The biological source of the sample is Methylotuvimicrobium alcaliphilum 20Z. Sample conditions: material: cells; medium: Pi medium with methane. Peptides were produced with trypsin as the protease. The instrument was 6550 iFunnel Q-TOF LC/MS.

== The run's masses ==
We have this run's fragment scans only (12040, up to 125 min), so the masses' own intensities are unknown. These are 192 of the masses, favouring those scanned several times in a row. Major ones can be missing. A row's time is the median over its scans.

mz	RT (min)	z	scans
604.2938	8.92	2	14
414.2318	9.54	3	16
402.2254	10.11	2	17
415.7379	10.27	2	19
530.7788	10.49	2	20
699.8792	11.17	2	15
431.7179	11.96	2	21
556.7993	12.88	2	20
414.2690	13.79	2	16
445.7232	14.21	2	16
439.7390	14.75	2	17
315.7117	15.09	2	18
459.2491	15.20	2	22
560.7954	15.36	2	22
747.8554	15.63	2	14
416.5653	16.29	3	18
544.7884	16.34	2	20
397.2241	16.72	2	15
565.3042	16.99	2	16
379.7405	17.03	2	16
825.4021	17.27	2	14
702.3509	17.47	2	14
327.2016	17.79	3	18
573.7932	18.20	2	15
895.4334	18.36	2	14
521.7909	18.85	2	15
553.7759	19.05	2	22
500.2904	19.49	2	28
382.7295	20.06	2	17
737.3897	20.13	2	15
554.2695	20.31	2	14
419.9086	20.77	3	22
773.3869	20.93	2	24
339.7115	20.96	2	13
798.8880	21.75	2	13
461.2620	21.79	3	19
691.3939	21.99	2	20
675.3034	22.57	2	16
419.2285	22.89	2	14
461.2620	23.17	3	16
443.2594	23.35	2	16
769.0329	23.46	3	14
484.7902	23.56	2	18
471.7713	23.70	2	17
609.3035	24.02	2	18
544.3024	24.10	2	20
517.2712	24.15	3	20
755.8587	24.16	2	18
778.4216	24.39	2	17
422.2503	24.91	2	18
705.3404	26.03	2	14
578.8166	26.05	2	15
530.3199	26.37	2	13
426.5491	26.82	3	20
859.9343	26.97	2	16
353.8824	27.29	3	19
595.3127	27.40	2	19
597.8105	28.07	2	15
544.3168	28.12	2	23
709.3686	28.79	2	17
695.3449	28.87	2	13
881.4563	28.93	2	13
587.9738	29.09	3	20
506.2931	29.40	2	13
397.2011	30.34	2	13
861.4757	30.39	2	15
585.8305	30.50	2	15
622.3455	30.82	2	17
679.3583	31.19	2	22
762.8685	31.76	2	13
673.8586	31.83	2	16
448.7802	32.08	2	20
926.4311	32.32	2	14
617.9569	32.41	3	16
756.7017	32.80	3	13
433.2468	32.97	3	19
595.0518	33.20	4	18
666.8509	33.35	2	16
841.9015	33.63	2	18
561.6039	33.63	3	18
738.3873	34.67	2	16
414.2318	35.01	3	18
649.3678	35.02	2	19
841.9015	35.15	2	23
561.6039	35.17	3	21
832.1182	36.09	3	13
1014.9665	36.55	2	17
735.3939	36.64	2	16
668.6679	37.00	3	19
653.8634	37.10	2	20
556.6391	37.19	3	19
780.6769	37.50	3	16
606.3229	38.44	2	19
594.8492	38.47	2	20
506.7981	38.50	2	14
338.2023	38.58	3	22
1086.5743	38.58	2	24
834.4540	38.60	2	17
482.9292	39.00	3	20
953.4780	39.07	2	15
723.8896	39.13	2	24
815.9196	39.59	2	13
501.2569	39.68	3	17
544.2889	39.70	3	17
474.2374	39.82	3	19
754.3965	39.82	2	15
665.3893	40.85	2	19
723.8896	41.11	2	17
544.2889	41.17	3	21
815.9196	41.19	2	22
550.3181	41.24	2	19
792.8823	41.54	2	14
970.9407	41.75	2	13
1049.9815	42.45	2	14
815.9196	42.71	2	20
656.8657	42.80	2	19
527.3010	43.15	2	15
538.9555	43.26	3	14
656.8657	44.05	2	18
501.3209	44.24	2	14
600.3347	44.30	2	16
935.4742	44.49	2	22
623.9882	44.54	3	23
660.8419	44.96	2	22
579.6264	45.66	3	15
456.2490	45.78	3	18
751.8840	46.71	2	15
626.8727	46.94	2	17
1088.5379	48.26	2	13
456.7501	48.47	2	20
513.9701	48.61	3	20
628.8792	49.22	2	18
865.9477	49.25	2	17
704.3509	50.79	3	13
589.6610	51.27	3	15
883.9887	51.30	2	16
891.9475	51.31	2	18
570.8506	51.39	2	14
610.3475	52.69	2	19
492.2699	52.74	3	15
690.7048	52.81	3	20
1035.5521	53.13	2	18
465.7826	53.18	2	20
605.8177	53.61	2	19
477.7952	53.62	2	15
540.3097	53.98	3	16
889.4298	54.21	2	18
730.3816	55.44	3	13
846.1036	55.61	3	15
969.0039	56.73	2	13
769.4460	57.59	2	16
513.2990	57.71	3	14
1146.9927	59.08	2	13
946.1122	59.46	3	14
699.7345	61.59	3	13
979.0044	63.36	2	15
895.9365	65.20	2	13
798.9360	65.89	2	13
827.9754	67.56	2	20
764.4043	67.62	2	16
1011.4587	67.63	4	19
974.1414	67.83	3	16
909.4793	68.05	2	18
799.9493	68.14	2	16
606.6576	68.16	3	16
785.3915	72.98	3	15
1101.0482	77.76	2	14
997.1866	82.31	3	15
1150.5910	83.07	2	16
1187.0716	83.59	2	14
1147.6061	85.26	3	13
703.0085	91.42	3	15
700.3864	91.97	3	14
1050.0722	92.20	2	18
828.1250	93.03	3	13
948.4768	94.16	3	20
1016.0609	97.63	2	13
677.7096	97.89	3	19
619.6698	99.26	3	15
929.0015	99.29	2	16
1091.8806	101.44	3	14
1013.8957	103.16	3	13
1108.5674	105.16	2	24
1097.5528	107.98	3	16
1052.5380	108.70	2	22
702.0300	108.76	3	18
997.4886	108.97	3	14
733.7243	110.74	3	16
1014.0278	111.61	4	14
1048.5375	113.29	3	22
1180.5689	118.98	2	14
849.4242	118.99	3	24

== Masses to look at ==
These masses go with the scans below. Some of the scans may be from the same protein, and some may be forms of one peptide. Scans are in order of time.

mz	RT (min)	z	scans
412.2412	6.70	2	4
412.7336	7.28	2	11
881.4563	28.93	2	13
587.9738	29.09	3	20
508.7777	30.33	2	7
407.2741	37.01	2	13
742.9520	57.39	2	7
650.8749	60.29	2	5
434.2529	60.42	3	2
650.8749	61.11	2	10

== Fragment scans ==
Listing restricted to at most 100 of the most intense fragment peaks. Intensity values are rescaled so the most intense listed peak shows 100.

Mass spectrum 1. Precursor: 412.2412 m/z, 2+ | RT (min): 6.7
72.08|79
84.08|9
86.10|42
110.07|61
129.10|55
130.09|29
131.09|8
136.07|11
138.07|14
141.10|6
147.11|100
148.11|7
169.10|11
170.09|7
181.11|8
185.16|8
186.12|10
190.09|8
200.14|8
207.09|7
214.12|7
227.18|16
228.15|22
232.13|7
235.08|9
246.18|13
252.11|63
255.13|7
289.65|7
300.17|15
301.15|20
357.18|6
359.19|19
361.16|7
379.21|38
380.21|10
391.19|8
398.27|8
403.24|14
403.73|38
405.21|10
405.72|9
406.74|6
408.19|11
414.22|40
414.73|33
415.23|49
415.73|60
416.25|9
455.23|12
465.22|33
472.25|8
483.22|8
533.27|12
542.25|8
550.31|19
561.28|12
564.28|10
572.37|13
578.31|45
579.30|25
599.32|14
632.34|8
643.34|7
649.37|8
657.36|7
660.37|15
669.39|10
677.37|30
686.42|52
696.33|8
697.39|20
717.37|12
Putative peptide: HNGVGLVK
ID confidence: confident, 99%
Alternatives: none found
From: 3-hexulose-6-phosphate synthase (hps1, G4T0K5)
Interpreted peaks: 72.08 V immonium, 84.08 K-NH3 immonium, 86.10 L/I immonium, 110.07 H immonium, 129.10 y1-H2O, 130.09 y1-NH3, 131.09 y1-NH3 isotope, 147.11 y1, 214.12 GVG internal, 235.08 b2-NH3, 246.18 y2, 252.11 b2, 289.65 b6^2+, 398.27 y4-H2O, 403.24 parent-H2O^2+, 403.73 parent-NH3^2+, 408.19 b4, 465.22 b5, 550.31 a6, 561.28 b6-NH3, 572.37 y6, 578.31 b6, 649.37 a7, 669.39 y7-NH3, 677.37 b7, 686.42 y7

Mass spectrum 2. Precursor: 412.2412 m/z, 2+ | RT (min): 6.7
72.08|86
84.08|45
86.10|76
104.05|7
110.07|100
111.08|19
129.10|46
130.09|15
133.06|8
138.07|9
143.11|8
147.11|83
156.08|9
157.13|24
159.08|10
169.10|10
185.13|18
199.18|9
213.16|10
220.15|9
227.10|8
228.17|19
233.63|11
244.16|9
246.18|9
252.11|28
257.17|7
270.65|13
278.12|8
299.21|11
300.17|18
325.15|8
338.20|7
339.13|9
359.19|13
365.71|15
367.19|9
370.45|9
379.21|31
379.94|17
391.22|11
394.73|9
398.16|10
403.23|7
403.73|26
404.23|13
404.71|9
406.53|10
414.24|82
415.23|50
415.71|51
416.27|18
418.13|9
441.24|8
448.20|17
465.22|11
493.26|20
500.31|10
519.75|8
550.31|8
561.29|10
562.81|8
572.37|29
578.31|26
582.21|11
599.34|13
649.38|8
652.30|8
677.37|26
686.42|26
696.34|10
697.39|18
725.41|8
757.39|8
Same precursor as scan 1 and at about the same time. Recurring here: scan 1's b2, b5, b6, b7, y1, y2, y6 and y7.
Putative peptide: HNGVGLVK
ID confidence: confident, 99%
Alternatives: none found
From: 3-hexulose-6-phosphate synthase (hps1, G4T0K5)
Interpreted peaks: 72.08 V immonium, 84.08 K-NH3 immonium, 86.10 L/I immonium, 110.07 H immonium, 111.08 H immonium isotope, 129.10 y1-H2O, 130.09 y1-NH3, 147.11 y1, 228.17 y2-H2O, 246.18 y2, 252.11 b2, 403.23 parent-H2O^2+, 403.73 parent-NH3^2+, 448.20 b5-NH3, 465.22 b5, 550.31 a6, 561.29 b6-NH3, 572.37 y6, 578.31 b6, 649.38 a7, 677.37 b7, 686.42 y7

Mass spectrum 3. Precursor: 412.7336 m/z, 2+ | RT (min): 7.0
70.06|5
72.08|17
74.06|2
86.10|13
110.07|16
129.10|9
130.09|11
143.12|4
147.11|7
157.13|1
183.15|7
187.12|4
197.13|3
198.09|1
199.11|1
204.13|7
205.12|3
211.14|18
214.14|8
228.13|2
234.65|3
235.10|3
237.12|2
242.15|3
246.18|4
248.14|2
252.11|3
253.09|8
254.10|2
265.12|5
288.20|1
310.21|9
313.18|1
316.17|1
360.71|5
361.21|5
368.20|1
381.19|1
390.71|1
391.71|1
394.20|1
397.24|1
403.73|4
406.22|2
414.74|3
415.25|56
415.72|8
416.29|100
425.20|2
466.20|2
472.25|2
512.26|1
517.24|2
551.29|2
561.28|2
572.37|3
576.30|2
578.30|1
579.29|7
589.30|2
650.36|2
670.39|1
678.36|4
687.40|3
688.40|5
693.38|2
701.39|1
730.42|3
Compared with scan 1, the neutral mass is about 0.98 Da heavier. The peaks in common include scan 1's y1, y2 and y6. Moved by the same mass: scan 1's b2 to 253.09, b5 to 466.20, b6 to 579.29, b7 to 678.36, y7 to 687.40.
Putative peptide: HN(deam)GVGLVK
ID confidence: confident, 98%
Alternatives: none found
From: 3-hexulose-6-phosphate synthase (hps1, G4T0K5)
Interpreted peaks: 72.08 V immonium, 86.10 L/I immonium, 110.07 H immonium, 129.10 y1-H2O, 147.11 y1, 246.18 y2, 253.09 b2, 403.73 parent-H2O^2+, 416.29 y4, 466.20 b5, 551.29 a6, 561.28 b6-H2O, 572.37 y6, 579.29 b6, 650.36 a7, 670.39 y7-NH3, 678.36 b7, 687.40 y7

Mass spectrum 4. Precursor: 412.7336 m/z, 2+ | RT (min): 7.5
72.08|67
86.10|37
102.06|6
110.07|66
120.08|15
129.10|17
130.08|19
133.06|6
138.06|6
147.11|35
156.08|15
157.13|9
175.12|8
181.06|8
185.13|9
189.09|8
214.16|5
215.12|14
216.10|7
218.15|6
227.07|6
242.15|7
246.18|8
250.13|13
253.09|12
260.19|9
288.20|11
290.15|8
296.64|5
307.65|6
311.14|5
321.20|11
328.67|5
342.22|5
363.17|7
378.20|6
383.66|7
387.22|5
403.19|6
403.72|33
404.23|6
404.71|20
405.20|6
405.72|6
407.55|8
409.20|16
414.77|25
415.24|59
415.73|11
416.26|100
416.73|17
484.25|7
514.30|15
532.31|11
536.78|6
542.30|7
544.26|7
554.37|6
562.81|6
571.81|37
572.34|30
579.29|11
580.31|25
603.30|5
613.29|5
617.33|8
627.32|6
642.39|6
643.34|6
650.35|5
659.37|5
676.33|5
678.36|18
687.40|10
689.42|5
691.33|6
Putative peptide: HN(deam)GVGLVK
ID confidence: unlikely, 30%
Alternatives: none found
From: 3-hexulose-6-phosphate synthase (hps1, G4T0K5), if the peptide is right
Interpreted peaks: 72.08 V immonium, 86.10 L/I immonium, 110.07 H immonium, 129.10 y1-H2O, 130.08 y1-NH3, 147.11 y1, 246.18 y2, 253.09 b2, 290.15 b6^2+, 403.72 parent-H2O^2+, 579.29 b6, 678.36 b7, 687.40 y7

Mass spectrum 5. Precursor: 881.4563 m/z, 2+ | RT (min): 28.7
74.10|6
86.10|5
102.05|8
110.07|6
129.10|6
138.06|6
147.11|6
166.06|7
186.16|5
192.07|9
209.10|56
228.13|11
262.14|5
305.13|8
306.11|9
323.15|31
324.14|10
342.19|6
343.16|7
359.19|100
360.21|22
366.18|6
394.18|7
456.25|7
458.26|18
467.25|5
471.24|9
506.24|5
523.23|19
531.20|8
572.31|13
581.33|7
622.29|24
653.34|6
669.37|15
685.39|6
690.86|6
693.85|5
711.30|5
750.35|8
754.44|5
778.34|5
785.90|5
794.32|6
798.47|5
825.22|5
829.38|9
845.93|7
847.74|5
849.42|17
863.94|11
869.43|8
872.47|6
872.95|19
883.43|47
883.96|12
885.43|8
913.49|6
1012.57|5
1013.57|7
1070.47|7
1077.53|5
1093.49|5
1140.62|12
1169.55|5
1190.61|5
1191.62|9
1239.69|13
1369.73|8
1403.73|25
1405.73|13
Putative peptide: AHNAEVQVDLINVPDK
ID confidence: confident, 99%
Alternatives: none found
From: 3-hexulose-6-phosphate synthase (hps1, G4T0K5)
Interpreted peaks: 86.10 L/I immonium, 110.07 H immonium, 129.10 y1-H2O, 147.11 y1, 209.10 b2, 228.13 VQ internal, 262.14 y2, 305.13 b3-H2O, 323.15 b3, 359.19 y3, 394.18 b4, 458.26 y4, 523.23 b5, 572.31 y5, 622.29 b6, 685.39 y6, 693.85 b13-NH3^2+, 750.35 b7, 798.47 y7, 845.93 y15^2+, 849.42 b8, 872.47 parent-H2O^2+, 872.95 parent-NH3^2+, 913.49 y8, 1012.57 y9, 1077.53 b10, 1140.62 y10, 1190.61 b11, 1239.69 y11, 1403.73 b13

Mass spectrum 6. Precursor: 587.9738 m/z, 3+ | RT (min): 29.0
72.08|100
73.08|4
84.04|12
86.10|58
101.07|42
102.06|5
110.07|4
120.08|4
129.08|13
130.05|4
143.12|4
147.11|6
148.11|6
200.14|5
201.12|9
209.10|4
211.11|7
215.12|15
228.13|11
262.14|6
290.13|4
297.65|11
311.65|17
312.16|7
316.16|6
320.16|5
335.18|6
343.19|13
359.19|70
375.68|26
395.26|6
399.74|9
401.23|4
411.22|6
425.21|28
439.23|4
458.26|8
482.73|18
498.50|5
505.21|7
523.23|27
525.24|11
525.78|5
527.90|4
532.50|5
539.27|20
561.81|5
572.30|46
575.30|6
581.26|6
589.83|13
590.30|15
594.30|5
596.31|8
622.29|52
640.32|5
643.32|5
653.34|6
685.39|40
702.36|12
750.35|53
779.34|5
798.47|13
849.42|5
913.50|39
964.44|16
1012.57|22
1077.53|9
The same neutral mass as scan 5, at another charge and at about the same time. The peaks in common include scan 5's y2, y3, y4, y5, y6, y7, y8 and y9.
Putative peptide: AHNAEVQVDLINVPDK
ID confidence: confident, 99%
Alternatives: none found
From: 3-hexulose-6-phosphate synthase (hps1, G4T0K5)
Interpreted peaks: 72.08 V immonium, 73.08 V immonium isotope, 86.10 L/I immonium, 101.07 Q immonium, 102.06 E immonium, 110.07 H immonium, 200.14 VQ-CO internal, 209.10 b2, 228.13 VQ internal, 262.14 y2, 311.65 b6^2+, 343.19 y6^2+, 359.19 y3, 375.68 b7^2+, 399.74 y7^2+, 425.21 b8^2+, 458.26 y4, 482.73 b9^2+, 505.21 b5-H2O, 523.23 b5, 539.27 b10^2+, 561.81 y10-H2O^2+, 572.30 y5, 594.30 a6, 622.29 b6, 685.39 y6, 702.36 b13^2+, 750.35 b7, 798.47 y7, 849.42 b8, 913.50 y8, 964.44 b9, 1012.57 y9, 1077.53 b10

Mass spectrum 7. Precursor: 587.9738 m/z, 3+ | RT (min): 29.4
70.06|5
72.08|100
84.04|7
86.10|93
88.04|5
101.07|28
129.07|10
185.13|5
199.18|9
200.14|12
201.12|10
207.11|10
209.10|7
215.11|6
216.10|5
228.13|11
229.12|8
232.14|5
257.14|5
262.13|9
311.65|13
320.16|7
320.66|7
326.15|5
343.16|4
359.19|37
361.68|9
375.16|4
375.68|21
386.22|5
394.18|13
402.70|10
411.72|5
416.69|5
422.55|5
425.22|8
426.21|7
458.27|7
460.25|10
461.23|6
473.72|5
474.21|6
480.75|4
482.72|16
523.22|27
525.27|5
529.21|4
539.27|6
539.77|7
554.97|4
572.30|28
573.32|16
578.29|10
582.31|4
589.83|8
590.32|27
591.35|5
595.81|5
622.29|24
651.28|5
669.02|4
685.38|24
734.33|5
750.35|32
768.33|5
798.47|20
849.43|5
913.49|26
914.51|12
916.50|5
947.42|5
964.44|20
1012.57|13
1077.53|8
The same precursor as scan 6 and at about the same time. Recurring here: that scan's b10^2+, y3, y4, y5, y6, y7, y8 and y9.
Putative peptide: AHNAEVQVDLINVPDK
ID confidence: confident, 99%
Alternatives: none found
From: 3-hexulose-6-phosphate synthase (hps1, G4T0K5)
Interpreted peaks: 70.06 P immonium, 72.08 V immonium, 84.04 E-H2O immonium, 86.10 L/I immonium, 88.04 D immonium, 101.07 Q immonium, 200.14 VQ-CO internal, 201.12 EV-CO internal, 209.10 b2, 228.13 VQ internal, 229.12 EV internal, 311.65 b6^2+, 343.16 QVD internal, 359.19 y3, 375.68 b7^2+, 394.18 b4, 416.69 b8-NH3^2+, 425.22 b8^2+, 458.27 y4, 473.72 b9-H2O^2+, 474.21 b9-NH3^2+, 482.72 b9^2+, 523.22 b5, 539.27 b10^2+, 539.77 b10^2+ isotope, 572.30 y5, 582.31 parent-NH3^3+, 595.81 b11^2+, 622.29 b6, 685.38 y6, 750.35 b7, 798.47 y7, 849.43 b8, 913.49 y8, 947.42 b9-NH3, 964.44 b9, 1012.57 y9, 1077.53 b10

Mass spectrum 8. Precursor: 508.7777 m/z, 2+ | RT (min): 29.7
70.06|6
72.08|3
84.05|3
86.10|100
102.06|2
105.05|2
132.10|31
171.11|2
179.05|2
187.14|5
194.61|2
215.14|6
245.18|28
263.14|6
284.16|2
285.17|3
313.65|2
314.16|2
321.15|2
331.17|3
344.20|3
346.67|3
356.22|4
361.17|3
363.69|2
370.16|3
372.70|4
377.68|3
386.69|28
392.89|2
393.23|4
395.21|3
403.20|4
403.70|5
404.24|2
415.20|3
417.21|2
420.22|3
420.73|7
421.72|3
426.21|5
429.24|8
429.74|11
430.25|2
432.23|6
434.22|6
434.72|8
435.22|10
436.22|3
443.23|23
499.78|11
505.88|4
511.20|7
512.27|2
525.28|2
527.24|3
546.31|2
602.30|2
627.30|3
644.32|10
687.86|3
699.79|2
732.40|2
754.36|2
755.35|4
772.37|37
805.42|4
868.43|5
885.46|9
Putative peptide: QRFPDQLL
ID confidence: probable, 95%
Alternatives: none found
From: 3-hexulose-6-phosphate synthase (hps1, G4T0K5)
Interpreted peaks: 70.06 P immonium, 84.05 Q-NH3 immonium, 86.10 L/I immonium, 132.10 y1, 245.18 y2, 285.17 b2, 313.65 b5-H2O^2+, 356.22 y3-NH3, 377.68 b6-H2O^2+, 386.69 b6^2+, 404.24 a3, 415.20 b3-NH3, 432.23 b3, 434.22 b7-H2O^2+, 434.72 b7-NH3^2+, 443.23 b7^2+, 499.78 parent-H2O^2+, 627.30 b5-NH3, 644.32 b5, 732.40 y6, 754.36 b6-H2O, 755.35 b6-NH3, 772.37 b6, 868.43 b7-NH3, 885.46 b7

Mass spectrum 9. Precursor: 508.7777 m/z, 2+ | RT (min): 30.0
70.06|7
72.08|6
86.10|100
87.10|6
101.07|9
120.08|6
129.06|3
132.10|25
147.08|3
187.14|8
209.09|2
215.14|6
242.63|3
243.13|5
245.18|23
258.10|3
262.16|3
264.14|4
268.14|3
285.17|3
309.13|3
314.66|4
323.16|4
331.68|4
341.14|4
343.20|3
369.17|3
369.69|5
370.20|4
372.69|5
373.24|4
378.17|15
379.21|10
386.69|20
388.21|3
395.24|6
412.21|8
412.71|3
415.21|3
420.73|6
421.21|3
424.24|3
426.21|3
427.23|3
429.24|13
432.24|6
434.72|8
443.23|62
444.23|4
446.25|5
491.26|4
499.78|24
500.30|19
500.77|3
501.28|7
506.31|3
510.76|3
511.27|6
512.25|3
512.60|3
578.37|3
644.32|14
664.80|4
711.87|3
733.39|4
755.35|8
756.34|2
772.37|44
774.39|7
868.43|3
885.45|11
Same precursor as scan 8 and at about the same time. Shared peaks include scan 8's b3, b5, b6, b6^2+, b7, b7^2+, y1 and y2.
Putative peptide: QRFPDQLL
ID confidence: probable, 95%
Alternatives: none found
From: 3-hexulose-6-phosphate synthase (hps1, G4T0K5)
Interpreted peaks: 70.06 P immonium, 86.10 L/I immonium, 87.10 L/I immonium isotope, 101.07 a1, 120.08 F immonium, 132.10 y1, 245.18 y2, 268.14 b2-NH3, 285.17 b2, 373.24 y3, 378.17 b6-NH3^2+, 386.69 b6^2+, 415.21 b3-NH3, 432.24 b3, 434.72 b7-NH3^2+, 443.23 b7^2+, 499.78 parent-H2O^2+, 511.27 b4-H2O, 512.25 b4-NH3, 644.32 b5, 755.35 b6-NH3, 772.37 b6, 868.43 b7-NH3, 885.45 b7

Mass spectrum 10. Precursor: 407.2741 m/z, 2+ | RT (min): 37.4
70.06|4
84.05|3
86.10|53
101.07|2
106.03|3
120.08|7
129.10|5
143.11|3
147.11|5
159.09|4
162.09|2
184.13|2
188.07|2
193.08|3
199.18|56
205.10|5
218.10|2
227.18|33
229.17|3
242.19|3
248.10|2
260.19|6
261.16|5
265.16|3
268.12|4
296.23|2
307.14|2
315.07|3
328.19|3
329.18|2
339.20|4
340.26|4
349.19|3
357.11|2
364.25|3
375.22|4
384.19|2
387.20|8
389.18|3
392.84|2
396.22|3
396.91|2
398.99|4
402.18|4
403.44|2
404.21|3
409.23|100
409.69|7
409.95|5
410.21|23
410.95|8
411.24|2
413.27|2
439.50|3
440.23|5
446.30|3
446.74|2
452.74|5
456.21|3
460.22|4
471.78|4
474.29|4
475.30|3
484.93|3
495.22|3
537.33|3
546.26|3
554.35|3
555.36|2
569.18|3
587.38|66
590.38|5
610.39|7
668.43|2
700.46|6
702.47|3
Putative peptide: LLLVDLK
ID confidence: confident, 99%
Alternatives: none found
From: 3-hexulose-6-phosphate synthase (hps1, G4T0K5)
Interpreted peaks: 86.10 L/I immonium, 129.10 y1-H2O, 147.11 y1, 199.18 a2, 227.18 b2, 242.19 y2-H2O, 260.19 y2, 328.19 LVD internal, 340.26 b3, 375.22 y3, 474.29 y4, 554.35 b5, 587.38 y5, 700.46 y6

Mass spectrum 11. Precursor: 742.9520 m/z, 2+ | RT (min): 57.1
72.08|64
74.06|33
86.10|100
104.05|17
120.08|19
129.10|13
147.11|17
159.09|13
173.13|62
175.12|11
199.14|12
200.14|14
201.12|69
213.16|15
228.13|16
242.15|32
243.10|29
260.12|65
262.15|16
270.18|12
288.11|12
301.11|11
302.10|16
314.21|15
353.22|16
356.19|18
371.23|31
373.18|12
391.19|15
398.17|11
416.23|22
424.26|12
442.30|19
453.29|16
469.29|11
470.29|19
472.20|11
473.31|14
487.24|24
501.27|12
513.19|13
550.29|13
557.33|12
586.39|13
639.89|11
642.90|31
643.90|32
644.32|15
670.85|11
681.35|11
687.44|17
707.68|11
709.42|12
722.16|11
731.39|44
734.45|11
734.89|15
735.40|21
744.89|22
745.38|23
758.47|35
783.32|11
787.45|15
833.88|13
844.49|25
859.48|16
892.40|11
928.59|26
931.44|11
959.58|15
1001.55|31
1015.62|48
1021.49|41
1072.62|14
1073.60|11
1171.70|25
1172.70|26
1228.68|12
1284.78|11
Putative peptide: TVLGVSGLATIGGVIK
ID confidence: confident, 99%
Alternatives: none found
From: 3-hexulose-6-phosphate synthase (hps1, G4T0K5)
Interpreted peaks: 72.08 V immonium, 74.06 a1, 86.10 L/I immonium, 147.11 y1, 173.13 a2, 201.12 b2, 213.16 VL internal, 228.13 IGG internal, 242.15 GLA internal, 270.18 VLG internal, 314.21 b3, 353.22 b4-H2O, 371.23 b4, 442.30 a5, 470.29 b5, 473.31 y5, 557.33 b6, 586.39 y6, 642.90 y14^2+, 687.44 y7, 709.42 b8-H2O, 734.45 parent-NH3^2+, 758.47 y8, 928.59 y10, 1015.62 y11, 1171.70 y13, 1172.70 y13 isotope, 1284.78 y14

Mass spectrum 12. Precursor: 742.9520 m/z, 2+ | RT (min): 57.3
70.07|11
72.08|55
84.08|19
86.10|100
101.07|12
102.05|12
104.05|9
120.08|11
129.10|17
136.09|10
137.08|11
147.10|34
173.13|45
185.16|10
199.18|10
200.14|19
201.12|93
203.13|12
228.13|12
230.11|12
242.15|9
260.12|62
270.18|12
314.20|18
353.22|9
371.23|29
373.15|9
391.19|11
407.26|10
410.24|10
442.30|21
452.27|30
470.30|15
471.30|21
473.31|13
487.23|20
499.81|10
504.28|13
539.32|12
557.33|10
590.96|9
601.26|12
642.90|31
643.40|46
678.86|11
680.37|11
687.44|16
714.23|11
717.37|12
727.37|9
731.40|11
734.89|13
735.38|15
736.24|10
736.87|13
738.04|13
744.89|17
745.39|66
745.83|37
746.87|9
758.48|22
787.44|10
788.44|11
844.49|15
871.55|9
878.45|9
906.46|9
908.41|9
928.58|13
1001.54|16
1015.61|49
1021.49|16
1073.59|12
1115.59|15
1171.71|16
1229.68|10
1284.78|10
Same precursor as scan 11 and at about the same time. Recurring here: scan 11's y5, y7, y8, y10, y11, y13, y14 and y14^2+.
Putative peptide: TVLGVSGLATIGGVIK
ID confidence: confident, 99%
Alternatives: none found
From: 3-hexulose-6-phosphate synthase (hps1, G4T0K5)
Interpreted peaks: 72.08 V immonium, 84.08 K-NH3 immonium, 86.10 L/I immonium, 129.10 y1-H2O, 173.13 a2, 201.12 b2, 228.13 IGG internal, 242.15 GLA internal, 314.20 b3, 353.22 b4-H2O, 371.23 b4, 442.30 a5, 470.30 b5, 473.31 y5, 539.32 b6-H2O, 557.33 b6, 642.90 y14^2+, 643.40 y14^2+ isotope, 687.44 y7, 758.48 y8, 871.55 y9, 928.58 y10, 1015.61 y11, 1171.71 y13, 1284.78 y14

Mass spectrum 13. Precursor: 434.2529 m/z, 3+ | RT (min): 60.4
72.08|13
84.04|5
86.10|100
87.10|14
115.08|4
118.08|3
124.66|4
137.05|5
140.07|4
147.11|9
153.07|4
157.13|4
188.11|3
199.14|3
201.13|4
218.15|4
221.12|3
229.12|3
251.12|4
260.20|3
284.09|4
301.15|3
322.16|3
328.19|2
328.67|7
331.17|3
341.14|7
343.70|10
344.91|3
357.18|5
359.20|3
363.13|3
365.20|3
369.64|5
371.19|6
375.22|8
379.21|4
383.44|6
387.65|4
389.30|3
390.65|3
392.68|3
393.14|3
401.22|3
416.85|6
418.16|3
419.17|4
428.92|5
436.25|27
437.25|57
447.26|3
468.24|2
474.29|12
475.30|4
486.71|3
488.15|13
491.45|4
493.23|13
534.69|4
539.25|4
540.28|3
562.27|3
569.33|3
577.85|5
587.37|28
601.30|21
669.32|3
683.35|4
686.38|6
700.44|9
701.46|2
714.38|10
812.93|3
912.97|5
Relative to scan 10, the neutral mass is about 487.20 Da heavier. Shared peaks include scan 10's y1, y2, y3, y4 and y5. Moved by the same mass: that scan's b2 to 714.38 (b6 here).
Putative peptide: FPDQLLLVDLK
ID confidence: confident, 99%
Alternatives: none found
From: 3-hexulose-6-phosphate synthase (hps1, G4T0K5)
Interpreted peaks: 72.08 V immonium, 84.04 Q-NH3 immonium, 86.10 L/I immonium, 87.10 L/I immonium isotope, 147.11 y1, 260.20 y2, 328.19 LVD internal, 341.14 PDQ internal, 357.18 DQL internal, 375.22 y3, 474.29 y4, 587.37 y5, 601.30 b5, 686.38 a6, 714.38 b6

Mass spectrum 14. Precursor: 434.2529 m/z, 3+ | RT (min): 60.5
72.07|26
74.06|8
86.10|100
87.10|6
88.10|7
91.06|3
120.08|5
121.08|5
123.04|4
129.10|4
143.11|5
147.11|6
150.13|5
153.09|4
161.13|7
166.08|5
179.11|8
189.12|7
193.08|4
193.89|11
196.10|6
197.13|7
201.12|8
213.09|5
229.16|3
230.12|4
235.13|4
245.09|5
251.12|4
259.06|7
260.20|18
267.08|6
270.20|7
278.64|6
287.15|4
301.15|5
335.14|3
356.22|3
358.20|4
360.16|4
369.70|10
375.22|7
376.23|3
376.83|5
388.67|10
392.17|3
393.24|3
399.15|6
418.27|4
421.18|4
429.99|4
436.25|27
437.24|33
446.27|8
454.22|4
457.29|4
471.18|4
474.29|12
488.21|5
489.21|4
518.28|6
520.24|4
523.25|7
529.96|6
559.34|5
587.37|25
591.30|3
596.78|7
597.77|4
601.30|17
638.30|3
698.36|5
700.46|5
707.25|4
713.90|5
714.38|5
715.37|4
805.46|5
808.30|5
The same precursor as scan 13 and at about the same time. Recurring here: that scan's b5, b6, y1, y2, y3, y4 and y5.
Putative peptide: FPDQLLLVDLK
ID confidence: confident, 99%
Alternatives: none found
From: 3-hexulose-6-phosphate synthase (hps1, G4T0K5)
Interpreted peaks: 74.06 y1^2+, 86.10 L/I immonium, 120.08 F immonium, 129.10 y1-H2O, 147.11 y1, 179.11 y3-H2O^2+, 260.20 y2, 358.20 y3-NH3, 360.16 b3, 375.22 y3, 471.18 b4-NH3, 474.29 y4, 488.21 b4, 587.37 y5, 601.30 b5, 700.46 y6, 714.38 b6

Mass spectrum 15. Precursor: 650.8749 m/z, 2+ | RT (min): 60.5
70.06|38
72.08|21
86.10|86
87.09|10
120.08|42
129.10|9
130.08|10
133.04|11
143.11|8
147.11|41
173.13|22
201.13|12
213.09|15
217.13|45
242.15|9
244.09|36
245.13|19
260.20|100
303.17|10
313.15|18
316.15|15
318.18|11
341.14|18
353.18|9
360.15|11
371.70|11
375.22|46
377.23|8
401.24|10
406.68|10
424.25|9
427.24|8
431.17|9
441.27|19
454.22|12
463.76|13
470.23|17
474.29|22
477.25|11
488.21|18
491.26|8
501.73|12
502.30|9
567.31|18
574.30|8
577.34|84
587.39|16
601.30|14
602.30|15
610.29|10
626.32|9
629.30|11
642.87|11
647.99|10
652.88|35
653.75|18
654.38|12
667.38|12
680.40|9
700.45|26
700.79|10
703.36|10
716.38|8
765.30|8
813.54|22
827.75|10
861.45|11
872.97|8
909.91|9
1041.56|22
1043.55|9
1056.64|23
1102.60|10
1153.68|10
Same neutral mass as scan 13, at another charge and at about the same time. The peaks in common include scan 13's b5, y1, y2, y3 and y4.
Putative peptide: FPDQLLLVDLK
ID confidence: confident, 99%
Alternatives: none found
From: 3-hexulose-6-phosphate synthase (hps1, G4T0K5)
Interpreted peaks: 70.06 P immonium, 72.08 V immonium, 86.10 L/I immonium, 120.08 F immonium, 129.10 y1-H2O, 130.08 y1-NH3, 147.11 y1, 213.09 PD internal, 217.13 a2, 242.15 QL internal, 244.09 DQ internal, 245.13 b2, 260.20 y2, 341.14 PDQ internal, 360.15 b3, 375.22 y3, 441.27 LLVD internal, 474.29 y4, 488.21 b4, 567.31 PDQLL internal, 577.34 y10^2+, 601.30 b5, 680.40 PDQLLL internal, 700.45 y6, 813.54 y7, 1041.56 b9, 1056.64 y9, 1153.68 y10

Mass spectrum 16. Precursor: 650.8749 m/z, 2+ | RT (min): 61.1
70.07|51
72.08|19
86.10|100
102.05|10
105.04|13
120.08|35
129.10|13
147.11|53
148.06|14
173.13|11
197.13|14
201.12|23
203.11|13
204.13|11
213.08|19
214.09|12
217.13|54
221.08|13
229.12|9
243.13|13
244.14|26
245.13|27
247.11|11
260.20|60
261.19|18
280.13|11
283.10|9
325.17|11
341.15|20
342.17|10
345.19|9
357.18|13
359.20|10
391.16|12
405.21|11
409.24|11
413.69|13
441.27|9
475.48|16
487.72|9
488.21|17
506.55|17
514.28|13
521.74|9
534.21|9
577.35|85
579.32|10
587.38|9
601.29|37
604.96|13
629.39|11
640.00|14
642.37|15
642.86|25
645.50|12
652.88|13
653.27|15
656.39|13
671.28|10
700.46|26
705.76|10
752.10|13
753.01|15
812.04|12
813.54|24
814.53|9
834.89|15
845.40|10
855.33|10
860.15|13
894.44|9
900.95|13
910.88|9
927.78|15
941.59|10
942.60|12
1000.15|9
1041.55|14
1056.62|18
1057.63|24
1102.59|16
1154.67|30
Same precursor as scan 15. Recurring here: that scan's b4, b5, b9, y2, y6, y7, y9 and y10^2+.
Putative peptide: FPDQLLLVDLK
ID confidence: confident, 99%
Alternatives: none found
From: 3-hexulose-6-phosphate synthase (hps1, G4T0K5)
Interpreted peaks: 70.07 P immonium, 72.08 V immonium, 86.10 L/I immonium, 120.08 F immonium, 129.10 y1-H2O, 245.13 b2, 260.20 y2, 341.15 PDQ internal, 357.18 DQL internal, 441.27 LLVD internal, 488.21 b4, 577.35 y10^2+, 587.38 y5, 601.29 b5, 642.37 parent-NH3^2+, 700.46 y6, 813.54 y7, 941.59 y8, 1041.55 b9, 1056.62 y9, 1154.67 b10

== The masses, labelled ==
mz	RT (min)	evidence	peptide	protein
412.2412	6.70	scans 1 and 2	HNGVGLVK	hps1
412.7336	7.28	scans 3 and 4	HN(deam)GVGLVK	hps1
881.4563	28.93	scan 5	AHNAEVQVDLINVPDK	hps1
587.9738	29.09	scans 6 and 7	AHNAEVQVDLINVPDK	hps1
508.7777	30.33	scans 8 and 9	QRFPDQLL	hps1
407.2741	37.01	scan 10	LLLVDLK	hps1
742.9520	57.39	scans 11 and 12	TVLGVSGLATIGGVIK	hps1
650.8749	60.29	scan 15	FPDQLLLVDLK	hps1
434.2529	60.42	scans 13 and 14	FPDQLLLVDLK	hps1
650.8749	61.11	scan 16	FPDQLLLVDLK	hps1

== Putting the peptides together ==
- Scans 1, 2, 3, 5, 6, 7, 8, 9, 10, 11, 12, 13, 14, 15 and 16: 6 peptides of 3-hexulose-6-phosphate synthase (hps1, G4T0K5). These scans cover residues 41-48, 52-64, 85-100 and 104-119 of its 215 residues. Scan 4 may belong here too.